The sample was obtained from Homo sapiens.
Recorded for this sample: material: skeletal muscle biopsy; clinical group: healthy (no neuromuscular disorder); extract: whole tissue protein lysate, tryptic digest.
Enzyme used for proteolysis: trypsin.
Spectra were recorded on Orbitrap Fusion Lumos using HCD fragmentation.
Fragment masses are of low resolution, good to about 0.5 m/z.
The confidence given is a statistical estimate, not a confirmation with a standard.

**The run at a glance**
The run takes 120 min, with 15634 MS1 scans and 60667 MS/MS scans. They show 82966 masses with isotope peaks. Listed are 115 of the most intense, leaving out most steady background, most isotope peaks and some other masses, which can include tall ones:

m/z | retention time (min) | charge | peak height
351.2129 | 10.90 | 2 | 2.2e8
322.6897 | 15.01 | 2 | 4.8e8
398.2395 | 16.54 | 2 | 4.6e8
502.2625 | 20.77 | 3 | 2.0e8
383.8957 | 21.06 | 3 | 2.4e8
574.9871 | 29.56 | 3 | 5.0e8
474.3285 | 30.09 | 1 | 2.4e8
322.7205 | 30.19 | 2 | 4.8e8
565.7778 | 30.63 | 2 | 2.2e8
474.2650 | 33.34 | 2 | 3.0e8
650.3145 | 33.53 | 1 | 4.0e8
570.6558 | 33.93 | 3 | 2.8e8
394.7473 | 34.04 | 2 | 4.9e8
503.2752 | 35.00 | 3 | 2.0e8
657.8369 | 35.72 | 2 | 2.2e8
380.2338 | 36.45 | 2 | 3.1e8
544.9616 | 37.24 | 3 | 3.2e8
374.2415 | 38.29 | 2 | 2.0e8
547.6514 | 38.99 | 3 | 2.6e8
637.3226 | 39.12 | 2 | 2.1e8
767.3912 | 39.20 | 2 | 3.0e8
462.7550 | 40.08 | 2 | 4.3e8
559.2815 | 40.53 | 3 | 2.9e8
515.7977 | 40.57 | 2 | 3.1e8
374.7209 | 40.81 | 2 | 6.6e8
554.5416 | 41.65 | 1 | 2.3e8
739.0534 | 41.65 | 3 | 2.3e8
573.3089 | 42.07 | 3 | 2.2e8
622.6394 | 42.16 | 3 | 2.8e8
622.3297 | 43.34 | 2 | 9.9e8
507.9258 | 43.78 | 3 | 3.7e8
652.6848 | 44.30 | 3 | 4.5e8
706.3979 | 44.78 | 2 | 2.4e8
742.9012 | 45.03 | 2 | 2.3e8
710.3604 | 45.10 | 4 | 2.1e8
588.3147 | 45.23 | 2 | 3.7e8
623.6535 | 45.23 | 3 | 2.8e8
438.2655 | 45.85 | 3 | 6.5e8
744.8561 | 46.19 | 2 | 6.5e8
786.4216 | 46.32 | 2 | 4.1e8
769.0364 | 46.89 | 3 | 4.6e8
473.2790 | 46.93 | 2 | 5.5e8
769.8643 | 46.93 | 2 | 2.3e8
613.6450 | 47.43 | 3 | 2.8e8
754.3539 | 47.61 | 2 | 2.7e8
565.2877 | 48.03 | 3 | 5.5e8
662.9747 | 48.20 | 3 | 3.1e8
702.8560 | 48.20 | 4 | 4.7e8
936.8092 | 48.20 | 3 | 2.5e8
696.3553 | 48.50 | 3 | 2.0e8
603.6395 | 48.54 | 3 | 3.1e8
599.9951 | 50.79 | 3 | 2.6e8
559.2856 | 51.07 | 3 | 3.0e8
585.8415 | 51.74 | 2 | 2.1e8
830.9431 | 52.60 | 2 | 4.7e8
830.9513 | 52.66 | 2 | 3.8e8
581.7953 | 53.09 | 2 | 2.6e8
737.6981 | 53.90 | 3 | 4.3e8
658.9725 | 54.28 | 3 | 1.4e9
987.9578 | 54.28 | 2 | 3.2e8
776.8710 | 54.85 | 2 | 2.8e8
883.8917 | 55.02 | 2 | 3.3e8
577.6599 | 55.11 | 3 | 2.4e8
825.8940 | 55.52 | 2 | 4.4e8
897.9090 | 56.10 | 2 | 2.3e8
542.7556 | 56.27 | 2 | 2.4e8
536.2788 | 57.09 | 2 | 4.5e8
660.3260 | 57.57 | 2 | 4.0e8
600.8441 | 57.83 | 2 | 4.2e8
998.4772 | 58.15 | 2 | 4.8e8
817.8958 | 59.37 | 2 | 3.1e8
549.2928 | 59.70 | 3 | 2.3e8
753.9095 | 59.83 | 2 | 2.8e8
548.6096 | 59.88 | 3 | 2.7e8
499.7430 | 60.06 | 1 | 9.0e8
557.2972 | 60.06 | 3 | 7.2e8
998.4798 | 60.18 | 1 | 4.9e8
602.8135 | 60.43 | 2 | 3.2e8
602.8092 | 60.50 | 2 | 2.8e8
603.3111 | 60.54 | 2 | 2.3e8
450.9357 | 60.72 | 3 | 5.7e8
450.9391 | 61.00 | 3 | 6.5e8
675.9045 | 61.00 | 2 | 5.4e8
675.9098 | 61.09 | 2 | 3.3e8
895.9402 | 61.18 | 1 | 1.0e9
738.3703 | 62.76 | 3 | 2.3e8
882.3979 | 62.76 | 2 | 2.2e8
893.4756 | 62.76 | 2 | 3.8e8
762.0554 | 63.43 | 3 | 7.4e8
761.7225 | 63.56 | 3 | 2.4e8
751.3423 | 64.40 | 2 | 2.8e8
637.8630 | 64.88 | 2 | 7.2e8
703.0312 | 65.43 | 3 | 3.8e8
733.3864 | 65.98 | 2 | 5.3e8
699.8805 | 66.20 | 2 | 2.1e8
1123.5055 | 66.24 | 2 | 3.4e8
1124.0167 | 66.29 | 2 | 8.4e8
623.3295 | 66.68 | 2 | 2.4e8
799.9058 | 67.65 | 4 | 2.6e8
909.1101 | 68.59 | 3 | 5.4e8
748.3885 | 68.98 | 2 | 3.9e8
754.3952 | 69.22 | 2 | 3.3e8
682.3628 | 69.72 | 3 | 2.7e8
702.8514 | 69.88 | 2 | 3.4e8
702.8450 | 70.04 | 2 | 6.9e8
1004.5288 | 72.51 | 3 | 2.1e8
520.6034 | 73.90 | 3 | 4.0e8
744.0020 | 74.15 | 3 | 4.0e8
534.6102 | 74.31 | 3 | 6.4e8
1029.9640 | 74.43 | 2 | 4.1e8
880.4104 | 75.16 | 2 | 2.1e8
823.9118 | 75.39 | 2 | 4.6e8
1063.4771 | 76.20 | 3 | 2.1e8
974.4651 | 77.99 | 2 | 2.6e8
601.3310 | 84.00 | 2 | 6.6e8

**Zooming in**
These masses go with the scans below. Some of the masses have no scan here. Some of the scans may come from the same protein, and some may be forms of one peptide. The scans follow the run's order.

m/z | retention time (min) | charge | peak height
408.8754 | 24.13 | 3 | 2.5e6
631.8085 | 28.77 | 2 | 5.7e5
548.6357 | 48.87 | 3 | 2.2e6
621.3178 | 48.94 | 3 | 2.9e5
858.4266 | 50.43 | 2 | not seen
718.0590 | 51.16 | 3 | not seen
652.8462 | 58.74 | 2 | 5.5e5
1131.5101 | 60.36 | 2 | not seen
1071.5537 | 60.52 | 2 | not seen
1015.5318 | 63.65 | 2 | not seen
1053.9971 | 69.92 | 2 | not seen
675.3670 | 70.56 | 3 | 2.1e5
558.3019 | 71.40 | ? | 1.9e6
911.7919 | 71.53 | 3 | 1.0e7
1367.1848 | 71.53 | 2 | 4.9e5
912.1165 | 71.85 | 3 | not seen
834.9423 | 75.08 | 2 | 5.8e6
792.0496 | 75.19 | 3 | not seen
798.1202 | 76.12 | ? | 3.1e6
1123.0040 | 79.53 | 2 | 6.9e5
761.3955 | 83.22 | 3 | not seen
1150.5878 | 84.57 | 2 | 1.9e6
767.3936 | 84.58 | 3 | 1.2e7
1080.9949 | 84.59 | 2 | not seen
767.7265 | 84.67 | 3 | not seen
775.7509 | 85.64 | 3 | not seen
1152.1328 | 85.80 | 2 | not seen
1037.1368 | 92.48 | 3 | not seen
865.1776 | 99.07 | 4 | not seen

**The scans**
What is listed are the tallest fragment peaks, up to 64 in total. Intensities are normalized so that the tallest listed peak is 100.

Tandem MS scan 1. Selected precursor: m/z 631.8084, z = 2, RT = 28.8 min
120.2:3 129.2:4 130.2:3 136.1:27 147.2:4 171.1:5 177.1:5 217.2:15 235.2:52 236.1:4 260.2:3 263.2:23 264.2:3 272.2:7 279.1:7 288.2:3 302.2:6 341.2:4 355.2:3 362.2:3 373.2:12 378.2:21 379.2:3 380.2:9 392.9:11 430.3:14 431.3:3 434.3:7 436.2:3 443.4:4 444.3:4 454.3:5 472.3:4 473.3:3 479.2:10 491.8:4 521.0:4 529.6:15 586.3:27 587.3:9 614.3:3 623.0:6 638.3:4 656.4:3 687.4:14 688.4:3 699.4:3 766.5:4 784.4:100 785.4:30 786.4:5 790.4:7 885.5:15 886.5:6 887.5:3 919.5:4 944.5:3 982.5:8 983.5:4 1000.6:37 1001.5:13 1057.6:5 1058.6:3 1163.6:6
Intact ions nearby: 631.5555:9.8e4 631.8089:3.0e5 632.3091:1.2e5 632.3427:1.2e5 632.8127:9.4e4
Peak labels:
y1-18	129.2
imm(Y)	136.1
y1	147.2
a2	235.2
b2	263.2
b3	378.2
b3 isotope	379.2
y8^2+	392.9
y4	430.3
y4 isotope	431.3
y9^2+	443.4
b4	479.2
prec-18^2+	623.0
y7	687.4
y7 isotope	688.4
y8-18	766.5
y8	784.4
y8 isotope	785.4
y9	885.5
y9 isotope	886.5
y10-18	982.5
y10	1000.6
y10 isotope	1001.5
y11	1163.6
Ranking:
#1 VYDTPGPCPSVK | confident
From: Titin (TTN, Q8WZ42)

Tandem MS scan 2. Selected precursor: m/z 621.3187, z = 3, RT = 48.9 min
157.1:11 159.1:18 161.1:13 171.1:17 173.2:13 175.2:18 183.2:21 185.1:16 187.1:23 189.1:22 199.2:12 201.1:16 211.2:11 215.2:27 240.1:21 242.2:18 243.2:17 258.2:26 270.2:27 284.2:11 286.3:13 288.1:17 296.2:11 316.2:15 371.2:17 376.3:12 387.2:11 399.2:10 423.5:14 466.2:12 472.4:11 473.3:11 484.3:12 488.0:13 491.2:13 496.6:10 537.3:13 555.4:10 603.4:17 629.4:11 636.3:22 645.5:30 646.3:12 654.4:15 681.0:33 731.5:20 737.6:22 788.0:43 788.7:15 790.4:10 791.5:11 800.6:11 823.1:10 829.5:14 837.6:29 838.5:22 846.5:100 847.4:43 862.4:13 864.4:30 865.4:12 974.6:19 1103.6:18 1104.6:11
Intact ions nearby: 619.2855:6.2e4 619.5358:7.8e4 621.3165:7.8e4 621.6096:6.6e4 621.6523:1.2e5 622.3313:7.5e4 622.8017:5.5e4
Peak labels: none
Ranking: unidentified

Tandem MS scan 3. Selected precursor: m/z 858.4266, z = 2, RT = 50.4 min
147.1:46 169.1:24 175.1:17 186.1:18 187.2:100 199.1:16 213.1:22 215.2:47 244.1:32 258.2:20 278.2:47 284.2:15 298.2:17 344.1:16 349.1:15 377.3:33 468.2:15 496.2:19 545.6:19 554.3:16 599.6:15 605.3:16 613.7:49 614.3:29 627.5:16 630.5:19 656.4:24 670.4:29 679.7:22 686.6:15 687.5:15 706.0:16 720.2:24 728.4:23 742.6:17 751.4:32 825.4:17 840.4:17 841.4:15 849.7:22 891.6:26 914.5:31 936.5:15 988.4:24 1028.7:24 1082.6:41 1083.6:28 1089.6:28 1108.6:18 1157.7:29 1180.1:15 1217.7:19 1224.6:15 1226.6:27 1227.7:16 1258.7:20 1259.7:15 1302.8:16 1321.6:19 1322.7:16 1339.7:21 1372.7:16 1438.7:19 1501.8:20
Peak labels:
y1	147.1
a2	187.2
b2	215.2
y2	278.2
y3	377.3
b10^2+	613.7
y5	627.5
b6-18 or b11^2+	670.4
y6	728.4
y12-18^2+	742.6
y12^2+	751.4
b7	825.4
prec-18^2+	849.7
y7	891.6
b8	988.4
y8	1028.7
b9	1089.6
y9	1157.7
b10	1226.6
b10 isotope	1227.7
y10	1258.7
y10 isotope	1259.7
b11-18	1321.6
b11-18 isotope	1322.7
b11	1339.7
y11	1372.7
b12	1438.7
y12	1501.8
Ranking:
#1 TIENTEHYTHLVMK | confident
From: Titin (TTN, Q8WZ42)

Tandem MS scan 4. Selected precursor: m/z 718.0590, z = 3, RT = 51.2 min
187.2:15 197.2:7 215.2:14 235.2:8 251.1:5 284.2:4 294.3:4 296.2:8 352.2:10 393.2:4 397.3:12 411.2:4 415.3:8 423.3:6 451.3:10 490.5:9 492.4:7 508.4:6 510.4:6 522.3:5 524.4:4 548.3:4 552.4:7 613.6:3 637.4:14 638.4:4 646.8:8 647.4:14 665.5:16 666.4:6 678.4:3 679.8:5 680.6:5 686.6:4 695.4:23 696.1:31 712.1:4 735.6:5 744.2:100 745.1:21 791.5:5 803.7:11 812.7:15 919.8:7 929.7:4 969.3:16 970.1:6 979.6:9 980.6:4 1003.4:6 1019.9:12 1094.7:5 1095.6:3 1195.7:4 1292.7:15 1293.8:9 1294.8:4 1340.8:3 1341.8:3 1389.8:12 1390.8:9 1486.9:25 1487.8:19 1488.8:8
Peak labels:
a2	187.2
b2-18	197.2
b2	215.2
y2	294.3
b3-18	296.2
b4-18	397.3
b4	415.3
y8^2+ or y13-18^3+	490.5
b5-18	510.4
y4	522.3
a6	637.4
y11^2+ or y17^3+	646.8
b6	665.5
b6 isotope	666.4
y5	678.4
y12-18^2+	686.6
y12^2+	695.4
y13^2+	744.2
y6	791.5
y14-18^2+	803.7
y14^2+	812.7
y16^2+	919.8
b17^2+	929.7
y17^2+	969.3
y8	979.6
y8 isotope	980.6
b18^2+	1003.4
y18^2+	1019.9
y9	1094.7
y9 isotope	1095.6
y10	1195.7
y11	1292.7
y11 isotope	1293.8
y12	1389.8
y12 isotope	1390.8
y13	1486.9
y13 isotope	1487.8
Ranking:
#1 LTVTLHPPPTDSTLRPMFK isolated at M+1 | probable
From: Titin (TTN, Q8WZ42)

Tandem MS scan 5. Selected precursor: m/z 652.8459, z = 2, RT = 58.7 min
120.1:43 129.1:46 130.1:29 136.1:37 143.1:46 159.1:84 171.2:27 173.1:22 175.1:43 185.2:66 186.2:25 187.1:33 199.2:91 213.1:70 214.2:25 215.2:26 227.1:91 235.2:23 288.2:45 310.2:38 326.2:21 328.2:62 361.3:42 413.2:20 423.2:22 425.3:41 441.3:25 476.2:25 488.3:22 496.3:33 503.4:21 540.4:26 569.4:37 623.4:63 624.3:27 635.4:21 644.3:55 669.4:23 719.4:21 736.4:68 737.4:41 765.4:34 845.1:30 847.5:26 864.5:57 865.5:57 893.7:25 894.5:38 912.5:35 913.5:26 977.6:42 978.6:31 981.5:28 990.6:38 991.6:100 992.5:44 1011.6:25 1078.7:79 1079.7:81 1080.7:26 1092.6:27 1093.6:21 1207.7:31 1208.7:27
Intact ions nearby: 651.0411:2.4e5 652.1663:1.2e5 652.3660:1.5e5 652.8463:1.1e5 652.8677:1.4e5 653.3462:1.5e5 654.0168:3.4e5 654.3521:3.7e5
Peak labels:
imm(F)	120.1
y1	175.1
a2	199.2
b2	227.1
b3-18	310.2
b3	328.2
y3	361.3
a4	413.2
b4-18	423.2
b4	441.3
y4	476.2
b5	569.4
y5	623.4
y5 isotope	624.3
y6-17	719.4
y6	736.4
y6 isotope	737.4
y7-17	847.5
y7	864.5
y8	977.6
y8 isotope	978.6
y9	1078.7
y10	1207.7
y10 isotope	1208.7
Ranking:
#1 PETLQIFDVSR | confident
From: Titin (TTN, Q8WZ42)

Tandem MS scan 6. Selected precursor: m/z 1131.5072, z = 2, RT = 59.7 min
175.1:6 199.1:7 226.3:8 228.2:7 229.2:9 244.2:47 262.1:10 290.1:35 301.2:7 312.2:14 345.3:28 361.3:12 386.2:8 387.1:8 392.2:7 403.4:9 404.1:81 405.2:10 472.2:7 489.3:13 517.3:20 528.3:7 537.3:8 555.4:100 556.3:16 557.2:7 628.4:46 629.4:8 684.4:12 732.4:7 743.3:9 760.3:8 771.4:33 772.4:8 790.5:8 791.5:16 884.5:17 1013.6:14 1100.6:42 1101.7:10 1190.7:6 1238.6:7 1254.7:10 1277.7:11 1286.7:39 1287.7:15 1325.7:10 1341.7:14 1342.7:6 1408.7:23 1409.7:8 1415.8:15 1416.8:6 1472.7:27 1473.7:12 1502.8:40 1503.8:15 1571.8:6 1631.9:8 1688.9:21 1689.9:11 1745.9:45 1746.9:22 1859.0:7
Peak labels:
y2-18	226.3
y2	244.2
a2	262.1
b2	290.1
y3	345.3
b3-18	386.2
b3	404.1
b3 isotope	405.2
a4	489.3
b4	517.3
y5-18	537.3
y5	555.4
y6	684.4
a7	732.4
b7-17	743.3
b7	760.3
y7	771.4
y7 isotope	772.4
y8	884.5
y9	1013.6
y10	1100.6
y10 isotope	1101.7
y11	1286.7
y11 isotope	1287.7
y12	1415.8
y12 isotope	1416.8
y13	1502.8
y13 isotope	1503.8
y14	1631.9
y15	1688.9
y15 isotope	1689.9
y16	1745.9
y16 isotope	1746.9
y17	1859.0
Ranking:
#1 C(+57.02)ENLGGESEWSEISEPITPK | probable
From: Titin (TTN, Q8WZ42)

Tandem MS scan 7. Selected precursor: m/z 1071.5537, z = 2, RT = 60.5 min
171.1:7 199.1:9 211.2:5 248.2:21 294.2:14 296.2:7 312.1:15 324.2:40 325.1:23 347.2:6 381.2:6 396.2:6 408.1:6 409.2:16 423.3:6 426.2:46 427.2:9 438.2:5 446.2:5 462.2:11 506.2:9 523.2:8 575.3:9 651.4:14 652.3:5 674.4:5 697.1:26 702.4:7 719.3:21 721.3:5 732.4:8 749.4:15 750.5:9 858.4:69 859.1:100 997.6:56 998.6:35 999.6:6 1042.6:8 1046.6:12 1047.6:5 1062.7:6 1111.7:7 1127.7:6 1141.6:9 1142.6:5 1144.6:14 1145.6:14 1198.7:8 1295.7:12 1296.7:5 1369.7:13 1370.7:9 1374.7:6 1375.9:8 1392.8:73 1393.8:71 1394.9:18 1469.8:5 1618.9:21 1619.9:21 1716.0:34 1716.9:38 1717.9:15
Peak labels:
a2	171.1
b2	199.1
y2	248.2
b3-18	294.2
b3	312.1
y3	347.2
b4-18	408.1
b4-17	409.2
b4	426.2
b4 isotope	427.2
y4	462.2
b5-17	506.2
b5	523.2
y5	575.3
y6	674.4
a7	721.3
b7-17	732.4
b7	749.4
b7 isotope	750.5
y16^2+	859.1
y9	997.6
y9 isotope	998.6
prec-18^2+	1062.7
y13	1393.8
y13 isotope	1394.9
y16	1716.9
y16 isotope	1717.9
Ranking:
#1 TPLNPPEPPSN(+0.98)PPEVLDVTK | unlikely
#2 TPLNPPEPPSNPPEVLDVTK isolated at M+1 | unlikely
From: Titin (TTN, Q8WZ42), if the peptide is right

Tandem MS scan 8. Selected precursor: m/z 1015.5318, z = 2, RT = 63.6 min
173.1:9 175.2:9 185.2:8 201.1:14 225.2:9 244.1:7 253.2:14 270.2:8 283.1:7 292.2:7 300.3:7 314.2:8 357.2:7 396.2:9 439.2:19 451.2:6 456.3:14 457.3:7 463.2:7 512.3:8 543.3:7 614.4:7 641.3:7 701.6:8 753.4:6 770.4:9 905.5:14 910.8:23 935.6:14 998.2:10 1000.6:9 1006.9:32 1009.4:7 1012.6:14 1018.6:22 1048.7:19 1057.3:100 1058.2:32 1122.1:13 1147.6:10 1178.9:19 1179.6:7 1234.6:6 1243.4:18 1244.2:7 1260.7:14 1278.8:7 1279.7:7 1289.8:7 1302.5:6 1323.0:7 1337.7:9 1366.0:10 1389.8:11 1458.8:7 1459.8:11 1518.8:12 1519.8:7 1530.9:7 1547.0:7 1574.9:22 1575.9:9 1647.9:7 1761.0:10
Peak labels:
y1	175.2
b2-17	253.2
b2	270.2
y4-17	439.2
y4	456.3
b4	512.3
y5	543.3
y6	614.4
b5	641.3
y7	701.6
b6-17	753.4
b6	770.4
y9	905.5
y10-18	1000.6
prec-18^2+	1006.9
b8	1012.6
y10	1018.6
y11	1147.6
y12	1260.7
y13	1389.8
a13	1459.8
y14	1518.8
y14 isotope	1519.8
b14	1574.9
b14 isotope	1575.9
y15	1647.9
y16	1761.0
Ranking:
#1 LRLEEELELGFSASPPSR | confident
From: Titin (TTN, Q8WZ42)

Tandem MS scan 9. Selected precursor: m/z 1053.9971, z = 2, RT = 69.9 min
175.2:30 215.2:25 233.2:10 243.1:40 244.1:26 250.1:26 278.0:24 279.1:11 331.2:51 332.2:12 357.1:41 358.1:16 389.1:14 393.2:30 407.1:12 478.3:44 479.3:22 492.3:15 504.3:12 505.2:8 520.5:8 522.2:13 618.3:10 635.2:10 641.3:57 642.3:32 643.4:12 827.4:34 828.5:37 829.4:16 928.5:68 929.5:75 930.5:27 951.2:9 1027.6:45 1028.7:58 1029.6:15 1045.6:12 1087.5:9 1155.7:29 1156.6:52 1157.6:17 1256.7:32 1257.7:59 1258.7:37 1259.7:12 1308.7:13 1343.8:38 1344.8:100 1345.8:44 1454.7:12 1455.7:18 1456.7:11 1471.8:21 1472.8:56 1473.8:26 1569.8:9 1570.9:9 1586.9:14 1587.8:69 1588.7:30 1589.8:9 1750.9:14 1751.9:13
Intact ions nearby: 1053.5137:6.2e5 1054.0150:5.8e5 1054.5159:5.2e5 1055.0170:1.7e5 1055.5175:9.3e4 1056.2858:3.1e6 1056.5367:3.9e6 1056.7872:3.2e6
Peak labels:
y1	175.2
a2	215.2
b2	243.1
y3	331.2
b3	357.1
y4	478.3
a4	492.3
b4	520.5
b5-17	618.3
b5	635.2
y5	641.3
y6	827.4
y7	928.5
y8	1027.6
y9	1156.6
y9 isotope	1157.6
y10	1257.7
y10 isotope	1258.7
y11	1344.8
y11 isotope	1345.8
y12-18	1454.7
y12-17	1455.7
y12-17 isotope	1456.7
y12	1472.8
y12 isotope	1473.8
y13-18	1569.8
y13-18 isotope	1570.9
y13	1587.8
y13 isotope	1588.7
y14	1750.9
y14 isotope	1751.9
Ranking:
#1 IENYDQSTQ(+0.98)VTWYFGVR | likely
#2 IENYDQ(+0.98)STQVTWYFGVR | unlikely
#3 IENYDQSTQVTWYFGVR isolated at M+1 | unlikely
From: Titin (TTN, Q8WZ42)

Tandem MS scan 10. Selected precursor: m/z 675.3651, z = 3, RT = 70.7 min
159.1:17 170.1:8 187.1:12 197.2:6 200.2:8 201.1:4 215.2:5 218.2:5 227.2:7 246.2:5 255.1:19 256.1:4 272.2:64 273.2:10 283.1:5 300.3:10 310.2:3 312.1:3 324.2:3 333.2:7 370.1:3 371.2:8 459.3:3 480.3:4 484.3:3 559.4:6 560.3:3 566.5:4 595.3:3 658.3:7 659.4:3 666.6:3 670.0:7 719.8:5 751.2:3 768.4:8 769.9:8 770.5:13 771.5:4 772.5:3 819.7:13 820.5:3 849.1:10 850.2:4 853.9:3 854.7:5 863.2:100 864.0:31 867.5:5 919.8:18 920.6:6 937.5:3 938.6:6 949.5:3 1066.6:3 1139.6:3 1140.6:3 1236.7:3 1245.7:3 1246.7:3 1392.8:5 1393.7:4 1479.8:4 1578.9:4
Peak labels:
imm(W)	159.1
y2	246.2
a2	272.2
b2	300.3
y3	333.2
y4	480.3
a5	559.4
y13^2+	769.9
y14^2+	819.7
y15^2+	863.2
y16^2+	919.8
Ranking:
#1 WISVTTEEIRETVFSVK | confident
From: Titin (TTN, Q8WZ42)

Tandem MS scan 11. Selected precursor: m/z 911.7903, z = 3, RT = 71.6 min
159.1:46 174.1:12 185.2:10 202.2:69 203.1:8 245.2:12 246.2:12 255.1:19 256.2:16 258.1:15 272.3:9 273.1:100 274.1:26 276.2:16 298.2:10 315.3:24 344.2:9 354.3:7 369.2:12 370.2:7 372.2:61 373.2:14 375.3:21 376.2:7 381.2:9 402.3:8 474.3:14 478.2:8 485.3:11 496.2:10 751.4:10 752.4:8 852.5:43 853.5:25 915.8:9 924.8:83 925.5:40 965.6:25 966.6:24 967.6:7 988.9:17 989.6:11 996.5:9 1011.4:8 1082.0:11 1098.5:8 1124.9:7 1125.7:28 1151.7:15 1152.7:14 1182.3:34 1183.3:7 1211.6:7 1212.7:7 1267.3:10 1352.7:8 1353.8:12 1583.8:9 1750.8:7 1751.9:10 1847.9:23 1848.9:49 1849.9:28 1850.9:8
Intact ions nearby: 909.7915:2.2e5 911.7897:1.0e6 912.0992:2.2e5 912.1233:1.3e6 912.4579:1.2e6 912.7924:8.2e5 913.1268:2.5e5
Peak labels:
imm(W)	159.1
a2	174.1
b2-17	185.2
b2	202.2
a3	245.2
b3-18	255.1
y2-18	258.1
b3	273.1
y2	276.2
a4	344.2
b4-18	354.3
b4	372.2
b4 isotope	373.2
y3	375.3
y4	474.3
b5	485.3
y6	751.4
y7	852.5
y7 isotope	853.5
y17^2+	924.8
y8	965.6
y18^2+	988.9
y19^2+	1082.0
y20^2+	1124.9
y9 or b11	1151.7
y12	1352.7
y17	1847.9
Ranking:
#1 NSAVISWKPPADDGGSWITNYVVEK | confident
From: Titin (TTN, Q8WZ42)

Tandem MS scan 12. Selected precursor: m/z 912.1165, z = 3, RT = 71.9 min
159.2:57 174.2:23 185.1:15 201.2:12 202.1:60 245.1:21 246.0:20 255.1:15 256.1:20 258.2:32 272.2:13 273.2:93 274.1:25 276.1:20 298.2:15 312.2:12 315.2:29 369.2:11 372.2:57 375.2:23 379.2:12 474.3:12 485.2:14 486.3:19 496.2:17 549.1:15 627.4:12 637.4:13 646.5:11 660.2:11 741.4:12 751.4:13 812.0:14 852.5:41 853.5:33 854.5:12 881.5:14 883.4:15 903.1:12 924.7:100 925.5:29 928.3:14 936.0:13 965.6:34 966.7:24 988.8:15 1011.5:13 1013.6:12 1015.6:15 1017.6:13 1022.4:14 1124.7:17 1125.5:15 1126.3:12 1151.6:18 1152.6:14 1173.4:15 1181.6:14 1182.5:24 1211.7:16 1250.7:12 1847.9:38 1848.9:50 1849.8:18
Peak labels: none
Ranking: unassigned

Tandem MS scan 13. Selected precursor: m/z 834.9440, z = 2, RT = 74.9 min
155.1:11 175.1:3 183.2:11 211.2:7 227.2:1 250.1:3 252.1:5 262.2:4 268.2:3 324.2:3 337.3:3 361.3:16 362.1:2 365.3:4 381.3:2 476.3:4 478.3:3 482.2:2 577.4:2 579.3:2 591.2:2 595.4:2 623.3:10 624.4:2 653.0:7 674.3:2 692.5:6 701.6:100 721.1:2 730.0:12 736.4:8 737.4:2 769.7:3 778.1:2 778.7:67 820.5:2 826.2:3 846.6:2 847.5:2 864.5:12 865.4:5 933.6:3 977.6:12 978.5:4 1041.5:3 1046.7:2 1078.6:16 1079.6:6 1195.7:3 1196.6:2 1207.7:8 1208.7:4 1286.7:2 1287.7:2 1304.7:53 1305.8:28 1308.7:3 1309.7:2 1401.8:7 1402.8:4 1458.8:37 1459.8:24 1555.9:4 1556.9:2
Against scan 5, this peptide measures about 364.20 Da heavier. Shared peaks include that scan's y3, y4, y5, y6, y7, y8, y9 and y10. Moved by the same mass: that scan's b5 to 933.6 (b9 here).
Peak labels:
y1	175.1
a2	183.2
b2	211.2
b3-18	250.1
y2	262.2
b3	268.2
a4	337.3
y3	361.3
y3 isotope	362.1
b4	365.3
y4	476.3
y5	623.3
y5 isotope	624.4
y11^2+	653.0
y12^2+	701.6
y13^2+	730.0
y6	736.4
y6 isotope	737.4
y14^2+	778.7
prec-18^2+	826.2
y7-17	847.5
y7	864.5
y7 isotope	865.4
b9	933.6
y8	977.6
y8 isotope	978.5
b10	1046.7
y9	1078.6
y9 isotope	1079.6
y10	1207.7
y10 isotope	1208.7
y11-18	1286.7
y11	1304.7
y11 isotope	1305.8
b12	1308.7
b12 isotope	1309.7
y12	1401.8
y12 isotope	1402.8
y13	1458.8
y13 isotope	1459.8
y14	1555.9
y14 isotope	1556.9
Ranking:
#1 IPGPPETLQIFDVSR | probable
From: Titin (TTN, Q8WZ42)

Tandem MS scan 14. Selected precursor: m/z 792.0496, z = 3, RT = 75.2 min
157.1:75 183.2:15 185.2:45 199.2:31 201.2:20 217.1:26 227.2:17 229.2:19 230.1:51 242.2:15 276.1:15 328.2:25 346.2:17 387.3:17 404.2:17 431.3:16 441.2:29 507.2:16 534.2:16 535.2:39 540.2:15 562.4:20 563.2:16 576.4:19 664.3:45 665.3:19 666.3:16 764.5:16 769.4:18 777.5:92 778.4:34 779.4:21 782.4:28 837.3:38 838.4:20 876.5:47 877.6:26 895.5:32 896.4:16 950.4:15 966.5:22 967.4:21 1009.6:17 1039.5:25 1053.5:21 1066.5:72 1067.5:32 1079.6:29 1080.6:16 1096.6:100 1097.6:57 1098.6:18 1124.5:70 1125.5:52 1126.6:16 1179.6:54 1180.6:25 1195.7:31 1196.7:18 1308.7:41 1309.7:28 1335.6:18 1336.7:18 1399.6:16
Peak labels:
b2	230.1
y2	276.1
y3-17	387.3
y3	404.2
b4-17	441.2
b10^2+	534.2
y4	535.2
y5	664.3
y5 isotope	665.3
y6	777.5
y6 isotope	778.4
y14-18^2+	782.4
y7	876.5
y8	1039.5
b10	1066.5
b10 isotope	1067.5
y9-17	1079.6
y9-17 isotope	1080.6
y9	1096.6
y9 isotope	1097.6
b11	1179.6
b11 isotope	1180.6
y10	1195.7
y10 isotope	1196.7
y11	1308.7
y11 isotope	1309.7
b13	1335.6
b13 isotope	1336.7
Ranking:
#1 TKPMYDGGTDIVGYVLEMQEK | confident
From: Titin (TTN, Q8WZ42)

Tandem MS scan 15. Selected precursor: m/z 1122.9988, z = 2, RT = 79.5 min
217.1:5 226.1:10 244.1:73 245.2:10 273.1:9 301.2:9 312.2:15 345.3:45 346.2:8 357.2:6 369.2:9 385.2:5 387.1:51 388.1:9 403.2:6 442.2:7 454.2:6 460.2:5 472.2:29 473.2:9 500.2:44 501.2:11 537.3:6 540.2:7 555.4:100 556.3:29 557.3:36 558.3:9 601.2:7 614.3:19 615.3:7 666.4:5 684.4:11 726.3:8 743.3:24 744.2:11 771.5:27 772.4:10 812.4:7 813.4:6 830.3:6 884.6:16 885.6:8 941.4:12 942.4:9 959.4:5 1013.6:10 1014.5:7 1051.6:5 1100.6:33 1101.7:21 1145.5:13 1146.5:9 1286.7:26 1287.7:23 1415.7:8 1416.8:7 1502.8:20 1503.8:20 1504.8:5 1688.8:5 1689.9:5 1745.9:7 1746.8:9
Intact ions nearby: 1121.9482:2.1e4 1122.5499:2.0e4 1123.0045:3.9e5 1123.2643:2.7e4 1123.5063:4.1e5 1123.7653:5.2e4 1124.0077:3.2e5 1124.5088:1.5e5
Compared with scan 6, the neutral mass is about 17.02 Da lighter. Recurring here: scan 6's y8, y9, y10, y11, y12, y13, y15 and y16. Shifted by that mass: that scan's b2 to 273.1, b3 to 387.1, b4 to 500.2, b7 to 743.3.
Peak labels:
y2-18	226.1
y2	244.1
b2	273.1
y3	345.3
b3-18	369.2
b3	387.1
b3 isotope	388.1
a4	472.2
b4	500.2
b4 isotope	501.2
y5-18	537.3
b5-17	540.2
y5	555.4
y5 isotope	556.3
b5	557.3
b5 isotope	558.3
b6	614.3
b6 isotope	615.3
y6-18	666.4
y6	684.4
b7-17	726.3
b7	743.3
b7 isotope	744.2
y7	771.5
y7 isotope	772.4
b8-18	812.4
b8	830.3
y8	884.6
y8 isotope	885.6
b9-18	941.4
b9	959.4
y9	1013.6
y9 isotope	1014.5
y19^2+	1051.6
y10	1100.6
y10 isotope	1101.7
b10	1145.5
b10 isotope	1146.5
y11	1286.7
y11 isotope	1287.7
y12	1415.7
y12 isotope	1416.8
y13	1502.8
y13 isotope	1503.8
y15	1688.8
y15 isotope	1689.9
y16	1745.9
y16 isotope	1746.8
Ranking:
#1 C(+39.99)ENLGGESEWSEISEPITPK | probable
From: Titin (TTN, Q8WZ42)

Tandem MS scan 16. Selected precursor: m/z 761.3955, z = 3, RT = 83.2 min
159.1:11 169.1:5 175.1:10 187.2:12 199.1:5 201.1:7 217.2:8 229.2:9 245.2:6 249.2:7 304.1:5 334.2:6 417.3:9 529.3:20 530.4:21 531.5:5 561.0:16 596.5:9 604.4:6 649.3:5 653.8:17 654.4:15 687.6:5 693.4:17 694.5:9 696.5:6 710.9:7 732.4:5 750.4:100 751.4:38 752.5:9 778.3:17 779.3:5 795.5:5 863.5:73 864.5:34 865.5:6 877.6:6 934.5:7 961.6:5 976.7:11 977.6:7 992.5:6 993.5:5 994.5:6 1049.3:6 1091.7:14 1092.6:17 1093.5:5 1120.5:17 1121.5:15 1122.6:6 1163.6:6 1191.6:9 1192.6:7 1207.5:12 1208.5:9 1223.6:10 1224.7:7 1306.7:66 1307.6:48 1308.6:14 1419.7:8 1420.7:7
Peak labels:
imm(W)	159.1
b2-18	169.1
y1	175.1
b2	187.2
y2	304.1
y3	417.3
b4	529.3
y4	530.4
y4 isotope	531.5
b11^2+	561.0
b12^2+	596.5
b13^2+	653.8
y5	693.4
y5 isotope	694.5
y13^2+	696.5
y6-18	732.4
y6	750.4
y6 isotope	751.4
b16^2+	795.5
y7	863.5
y7 isotope	864.5
y8	976.7
y8 isotope	977.6
y9	1091.7
b11	1120.5
b11 isotope	1121.5
b12	1191.6
b12 isotope	1192.6
b13	1306.7
b13 isotope	1307.6
b14	1419.7
b14 isotope	1420.7
Ranking:
#1 VSWRPPAD(-18.01)DGGADILGYILER | possible
#2 VSWRPPADD(-18.01)GGADILGYILER | possible
From: Titin (TTN, Q8WZ42)

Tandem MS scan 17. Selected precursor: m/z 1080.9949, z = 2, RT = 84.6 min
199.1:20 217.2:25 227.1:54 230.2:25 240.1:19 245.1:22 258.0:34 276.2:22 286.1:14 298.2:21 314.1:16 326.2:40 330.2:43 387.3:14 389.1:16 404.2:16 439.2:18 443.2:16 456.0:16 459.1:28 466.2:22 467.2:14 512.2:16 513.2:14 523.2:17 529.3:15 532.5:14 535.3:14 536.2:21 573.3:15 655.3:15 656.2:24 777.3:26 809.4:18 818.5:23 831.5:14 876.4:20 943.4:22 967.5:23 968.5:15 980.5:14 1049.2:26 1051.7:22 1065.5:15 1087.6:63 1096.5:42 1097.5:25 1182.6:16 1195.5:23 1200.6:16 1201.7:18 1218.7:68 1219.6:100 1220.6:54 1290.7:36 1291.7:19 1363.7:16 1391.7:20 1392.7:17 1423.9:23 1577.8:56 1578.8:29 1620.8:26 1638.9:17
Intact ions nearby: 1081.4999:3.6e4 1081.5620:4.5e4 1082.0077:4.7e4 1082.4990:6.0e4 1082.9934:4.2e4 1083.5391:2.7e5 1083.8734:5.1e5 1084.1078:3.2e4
Compared with scan 14, the neutral mass is about 213.15 Da lighter. Shared peaks include scan 14's y2, y3, y4, y6, y7, y9 and y10.
Peak labels:
a2	217.2
b2-18	227.1
b2	245.1
y2	276.2
y3-17	387.3
y3	404.2
b4	523.2
y4	535.3
y6	777.3
y7	876.4
b10	1065.5
y9	1096.5
y9 isotope	1097.5
y10	1195.5
y12	1423.9
y15-18	1620.8
y15	1638.9
Ranking:
#1 PM(+15.99)YDGGTDIVGYVLEMQEK | likely
#2 P(+15.99)MYDGGTDIVGYVLEMQEK | unlikely
From: Titin (TTN, Q8WZ42)

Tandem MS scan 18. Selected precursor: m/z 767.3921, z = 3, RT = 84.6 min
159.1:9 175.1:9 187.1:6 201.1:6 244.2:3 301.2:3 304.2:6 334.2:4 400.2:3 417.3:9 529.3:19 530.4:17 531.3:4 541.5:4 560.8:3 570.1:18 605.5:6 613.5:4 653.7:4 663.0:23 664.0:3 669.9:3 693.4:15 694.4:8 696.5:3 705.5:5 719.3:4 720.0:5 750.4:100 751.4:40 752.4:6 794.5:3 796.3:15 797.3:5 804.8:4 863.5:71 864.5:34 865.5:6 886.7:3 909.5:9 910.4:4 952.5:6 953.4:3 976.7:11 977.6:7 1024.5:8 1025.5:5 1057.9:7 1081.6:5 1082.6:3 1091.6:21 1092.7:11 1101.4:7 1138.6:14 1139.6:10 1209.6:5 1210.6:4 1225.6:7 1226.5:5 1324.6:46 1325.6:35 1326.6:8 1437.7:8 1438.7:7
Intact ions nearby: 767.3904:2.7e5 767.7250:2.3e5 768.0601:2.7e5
Peak labels:
imm(W)	159.1
y1	175.1
b2	187.1
y2	304.2
y3-17	400.2
y3	417.3
b4	529.3
y4	530.4
y4 isotope	531.3
b10^2+	541.5
b11-18^2+	560.8
b11^2+	570.1
b12^2+	605.5
b13^2+	663.0
y5	693.4
y5 isotope	694.4
y13^2+	696.5
b14^2+	719.3
y6	750.4
y6 isotope	751.4
b7	794.5
y7	863.5
y7 isotope	864.5
y17^2+	886.7
b8	909.5
b8 isotope	910.4
y8	976.7
y8 isotope	977.6
b9	1024.5
b9 isotope	1025.5
b10	1081.6
b10 isotope	1082.6
y9	1091.6
y9 isotope	1092.7
b11	1138.6
b11 isotope	1139.6
b12	1209.6
b12 isotope	1210.6
b13	1324.6
b13 isotope	1325.6
b14	1437.7
b14 isotope	1438.7
Ranking:
#1 VSWRPPADDGGADILGYILER | confident
From: Titin (TTN, Q8WZ42)

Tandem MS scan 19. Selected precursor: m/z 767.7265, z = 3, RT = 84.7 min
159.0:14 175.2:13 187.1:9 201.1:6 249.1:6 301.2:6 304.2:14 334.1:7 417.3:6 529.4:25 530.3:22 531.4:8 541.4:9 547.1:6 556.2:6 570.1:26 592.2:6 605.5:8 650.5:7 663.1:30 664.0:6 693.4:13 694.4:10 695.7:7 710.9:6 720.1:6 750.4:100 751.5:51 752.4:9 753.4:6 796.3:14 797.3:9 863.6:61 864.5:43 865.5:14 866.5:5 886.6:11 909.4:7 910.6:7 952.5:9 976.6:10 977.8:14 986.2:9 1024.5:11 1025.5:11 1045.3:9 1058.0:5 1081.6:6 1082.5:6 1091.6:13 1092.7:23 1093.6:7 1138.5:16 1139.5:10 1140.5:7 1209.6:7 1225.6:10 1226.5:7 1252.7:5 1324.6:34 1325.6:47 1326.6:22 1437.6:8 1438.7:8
Peak labels:
y1	175.2
b2	187.1
y2	304.2
y3	417.3
b4	529.4
y4	530.3
y4 isotope	531.4
b10^2+	541.4
b11^2+	570.1
b12^2+	605.5
b13^2+	663.1
y5	693.4
y6	750.4
y6 isotope	751.5
y7	863.6
y7 isotope	864.5
y17^2+	886.6
b8	909.4
y8	976.6
b9	1024.5
b10	1081.6
y9	1091.6
b11	1138.5
b11 isotope	1139.5
b12	1209.6
b13	1324.6
b14	1437.6
b14 isotope	1438.7
Ranking:
#1 VSWRPPADDGGADILGYILER isolated at M+1 | probable
From: Titin (TTN, Q8WZ42)

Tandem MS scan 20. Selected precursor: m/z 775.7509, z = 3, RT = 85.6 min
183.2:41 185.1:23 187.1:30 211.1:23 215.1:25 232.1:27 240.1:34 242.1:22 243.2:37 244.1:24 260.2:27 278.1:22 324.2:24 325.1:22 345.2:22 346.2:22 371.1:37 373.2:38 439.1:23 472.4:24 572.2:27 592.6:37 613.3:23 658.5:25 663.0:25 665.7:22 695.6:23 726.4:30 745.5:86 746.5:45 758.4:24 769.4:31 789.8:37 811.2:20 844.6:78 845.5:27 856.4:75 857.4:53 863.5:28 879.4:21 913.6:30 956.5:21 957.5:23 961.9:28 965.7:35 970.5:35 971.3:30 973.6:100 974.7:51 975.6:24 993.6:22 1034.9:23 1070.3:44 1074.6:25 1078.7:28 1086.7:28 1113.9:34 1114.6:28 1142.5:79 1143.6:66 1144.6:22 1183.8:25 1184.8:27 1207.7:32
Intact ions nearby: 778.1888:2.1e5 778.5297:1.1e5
Peak labels:
b2	187.1
y2	260.2
y3	373.2
y4	472.4
y11^2+	592.6
y6	658.5
y13-18^2+	695.6
y7	745.5
y7 isotope	746.5
y15^2+	789.8
y8	844.6
y8 isotope	845.5
y16^2+	863.5
y17^2+	913.6
y18^2+	970.5
y9	973.6
y9 isotope	974.7
y19^2+	1034.9
y20^2+	1070.3
y10	1086.7
y21^2+	1113.9
b11	1142.5
b11 isotope	1143.6
y11	1183.8
Ranking:
#1 VSAQNTFGISDPLEVSSVVIIK + a sodium ion in place of a proton (+21.982 Da) (site open) | probable
From: Titin (TTN, Q8WZ42)

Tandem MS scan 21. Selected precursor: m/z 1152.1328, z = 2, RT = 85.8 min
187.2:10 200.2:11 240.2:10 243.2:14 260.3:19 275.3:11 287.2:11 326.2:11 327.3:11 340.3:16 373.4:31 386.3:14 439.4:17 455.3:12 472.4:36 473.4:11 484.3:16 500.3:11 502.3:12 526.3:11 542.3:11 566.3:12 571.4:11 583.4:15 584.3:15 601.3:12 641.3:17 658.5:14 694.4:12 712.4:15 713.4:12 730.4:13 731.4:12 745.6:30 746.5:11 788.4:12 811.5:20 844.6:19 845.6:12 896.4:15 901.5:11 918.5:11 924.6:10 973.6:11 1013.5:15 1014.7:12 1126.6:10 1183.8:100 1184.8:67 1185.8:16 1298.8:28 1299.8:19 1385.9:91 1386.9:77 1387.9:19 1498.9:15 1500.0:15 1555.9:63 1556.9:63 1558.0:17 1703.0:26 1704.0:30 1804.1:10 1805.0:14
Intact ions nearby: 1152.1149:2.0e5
Compared with scan 20, this peptide measures about 21.98 Da lighter. The peaks in common include scan 20's y2, y3, y4, y6, y7, y8, y9 and y11.
Peak labels:
b2	187.2
b3-18	240.2
y2-17	243.2
y2	260.3
y3	373.4
b4	386.3
y4-17	455.3
y4	472.4
y4 isotope	473.4
b5	500.3
y5	571.4
b6-18	583.4
b6-17	584.3
b6	601.3
y6	658.5
b7-18	730.4
y7	745.6
y7 isotope	746.5
b8-17	788.4
y8	844.6
y8 isotope	845.6
b9-17	901.5
b9	918.5
y9	973.6
y11	1183.8
y11 isotope	1184.8
y12	1298.8
y12 isotope	1299.8
y13	1385.9
y13 isotope	1386.9
y14	1498.9
y14 isotope	1500.0
y15	1555.9
y15 isotope	1556.9
y16	1703.0
y16 isotope	1704.0
y17	1804.1
y17 isotope	1805.0
Ranking:
#1 VSAQNTFGISDPLEVSSVVIIK | confident
From: Titin (TTN, Q8WZ42)

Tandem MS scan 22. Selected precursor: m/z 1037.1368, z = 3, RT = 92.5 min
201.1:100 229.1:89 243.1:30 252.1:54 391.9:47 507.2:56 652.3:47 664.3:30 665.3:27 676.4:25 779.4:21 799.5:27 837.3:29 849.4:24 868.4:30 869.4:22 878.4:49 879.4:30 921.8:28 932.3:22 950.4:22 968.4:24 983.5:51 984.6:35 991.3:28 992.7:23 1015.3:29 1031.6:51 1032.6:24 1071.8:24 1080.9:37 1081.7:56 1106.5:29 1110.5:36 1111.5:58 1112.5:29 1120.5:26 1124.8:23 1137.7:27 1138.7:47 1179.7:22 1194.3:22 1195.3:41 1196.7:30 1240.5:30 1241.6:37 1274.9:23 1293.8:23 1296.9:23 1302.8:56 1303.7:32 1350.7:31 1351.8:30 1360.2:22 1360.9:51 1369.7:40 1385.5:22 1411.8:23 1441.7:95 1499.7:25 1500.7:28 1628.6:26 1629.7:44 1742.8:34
Peak labels:
a2	201.1
b2	229.1
b4	507.2
y4	652.3
b8	837.3
y21^3+	849.4
y6	868.4
b9-18	932.3
b9	950.4
y7	983.5
y7 isotope	984.6
y17^2+	1080.9
b11	1106.5
y8	1111.5
y8 isotope	1112.5
y9	1240.5
a12	1241.6
b23^2+	1293.8
y11	1499.7
y11 isotope	1500.7
y12	1628.6
Ranking:
#1 PMYDGGTDIVGYVLEMQEKDTDQWYR | confident
From: Titin (TTN, Q8WZ42)

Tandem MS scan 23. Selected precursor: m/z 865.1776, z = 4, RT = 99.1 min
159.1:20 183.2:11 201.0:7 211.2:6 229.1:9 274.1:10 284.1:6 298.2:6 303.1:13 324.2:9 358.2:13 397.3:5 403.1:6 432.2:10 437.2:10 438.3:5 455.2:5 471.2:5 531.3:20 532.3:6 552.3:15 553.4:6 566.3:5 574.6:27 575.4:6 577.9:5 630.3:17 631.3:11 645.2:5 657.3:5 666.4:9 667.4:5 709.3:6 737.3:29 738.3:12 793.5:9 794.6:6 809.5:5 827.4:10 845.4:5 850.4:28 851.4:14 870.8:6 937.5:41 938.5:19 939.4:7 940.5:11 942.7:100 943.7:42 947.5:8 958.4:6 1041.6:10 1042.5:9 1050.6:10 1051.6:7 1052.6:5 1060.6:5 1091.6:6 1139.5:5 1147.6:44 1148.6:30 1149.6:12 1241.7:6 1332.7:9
Peak labels:
imm(W)	159.1
b2-18	211.2
b2	229.1
y2	303.1
b3	358.2
y6^2+	397.3
y3	432.2
b4	471.2
y4	531.3
y4 isotope	532.3
y10^2+	574.6
y5	630.3
b6	657.3
y6	793.5
y6 isotope	794.6
b8-18	827.4
b8	845.4
y7	850.4
y7 isotope	851.4
y8	937.5
y8 isotope	938.5
b17-18^2+ or b9-18	940.5
y18^2+	942.7
b9	958.4
b10-18	1041.6
y9	1050.6
y9 isotope	1051.6
y10	1147.6
y10 isotope	1148.6
y13	1332.7
Ranking:
#1 IDEIDATSITISWEPPELDGGAPLSGYVVEQR | confident
From: Titin (TTN, Q8WZ42)

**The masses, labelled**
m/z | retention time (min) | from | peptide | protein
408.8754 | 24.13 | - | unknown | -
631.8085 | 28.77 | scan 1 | VYDTPGPCPSVK | TTN
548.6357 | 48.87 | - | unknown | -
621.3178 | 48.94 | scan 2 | unknown | -
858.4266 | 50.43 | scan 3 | TIENTEHYTHLVMK | TTN
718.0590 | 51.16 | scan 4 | LTVTLHPPPTDSTLRPMFK isolated at M+1 | TTN
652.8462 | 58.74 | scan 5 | PETLQIFDVSR | TTN
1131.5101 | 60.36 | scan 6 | C(+57.02)ENLGGESEWSEISEPITPK | TTN
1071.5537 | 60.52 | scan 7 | TPLNPPEPPSN(+0.98)PPEVLDVTK (only a guess) | TTN, if the peptide is right
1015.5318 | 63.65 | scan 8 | LRLEEELELGFSASPPSR | TTN
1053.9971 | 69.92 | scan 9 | IENYDQSTQ(+0.98)VTWYFGVR (modification uncertain) | TTN
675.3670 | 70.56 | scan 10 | WISVTTEEIRETVFSVK | TTN
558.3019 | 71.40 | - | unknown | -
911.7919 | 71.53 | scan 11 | NSAVISWKPPADDGGSWITNYVVEK | TTN
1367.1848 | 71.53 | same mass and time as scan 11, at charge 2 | NSAVISWKPPADDGGSWITNYVVEK | TTN
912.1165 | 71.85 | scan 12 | unknown | -
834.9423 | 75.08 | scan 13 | IPGPPETLQIFDVSR | TTN
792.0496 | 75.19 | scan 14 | TKPMYDGGTDIVGYVLEMQEK | TTN
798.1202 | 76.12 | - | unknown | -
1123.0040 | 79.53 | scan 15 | C(+39.99)ENLGGESEWSEISEPITPK | TTN
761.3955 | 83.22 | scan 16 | VSWRPPAD(-18.01)DGGADILGYILER (site uncertain) | TTN
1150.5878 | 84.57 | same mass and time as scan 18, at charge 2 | VSWRPPADDGGADILGYILER | TTN
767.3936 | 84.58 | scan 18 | VSWRPPADDGGADILGYILER | TTN
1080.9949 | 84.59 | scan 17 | PM(+15.99)YDGGTDIVGYVLEMQEK (site uncertain) | TTN
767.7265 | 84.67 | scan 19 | VSWRPPADDGGADILGYILER isolated at M+1 | TTN
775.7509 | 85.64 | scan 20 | VSAQNTFGISDPLEVSSVVIIK and a sodium ion in place of a proton (+21.982 Da), position not fixed by the fragments | TTN
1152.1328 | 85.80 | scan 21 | VSAQNTFGISDPLEVSSVVIIK | TTN
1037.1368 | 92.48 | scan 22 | PMYDGGTDIVGYVLEMQEKDTDQWYR | TTN
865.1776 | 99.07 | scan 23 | IDEIDATSITISWEPPELDGGAPLSGYVVEQR | TTN

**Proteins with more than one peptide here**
- Scans 1, 3, 4, 5, 6, 8, 9, 10, 11, 13, 14, 15, 16, 17, 18, 19, 20, 21, 22 and 23: 16 peptides of Titin (TTN, Q8WZ42). These scans cover residues 30290-30317, 30461-30472, 30768-30799, 30858-30872, 31174-31194, 31603-31616, 31665-31689, 31725-31746, 31798-31814, 31828-31847, 32518-32534, 32707-32725 and 33040-33057 of its 34350 residues. Scan 7 may belong here too.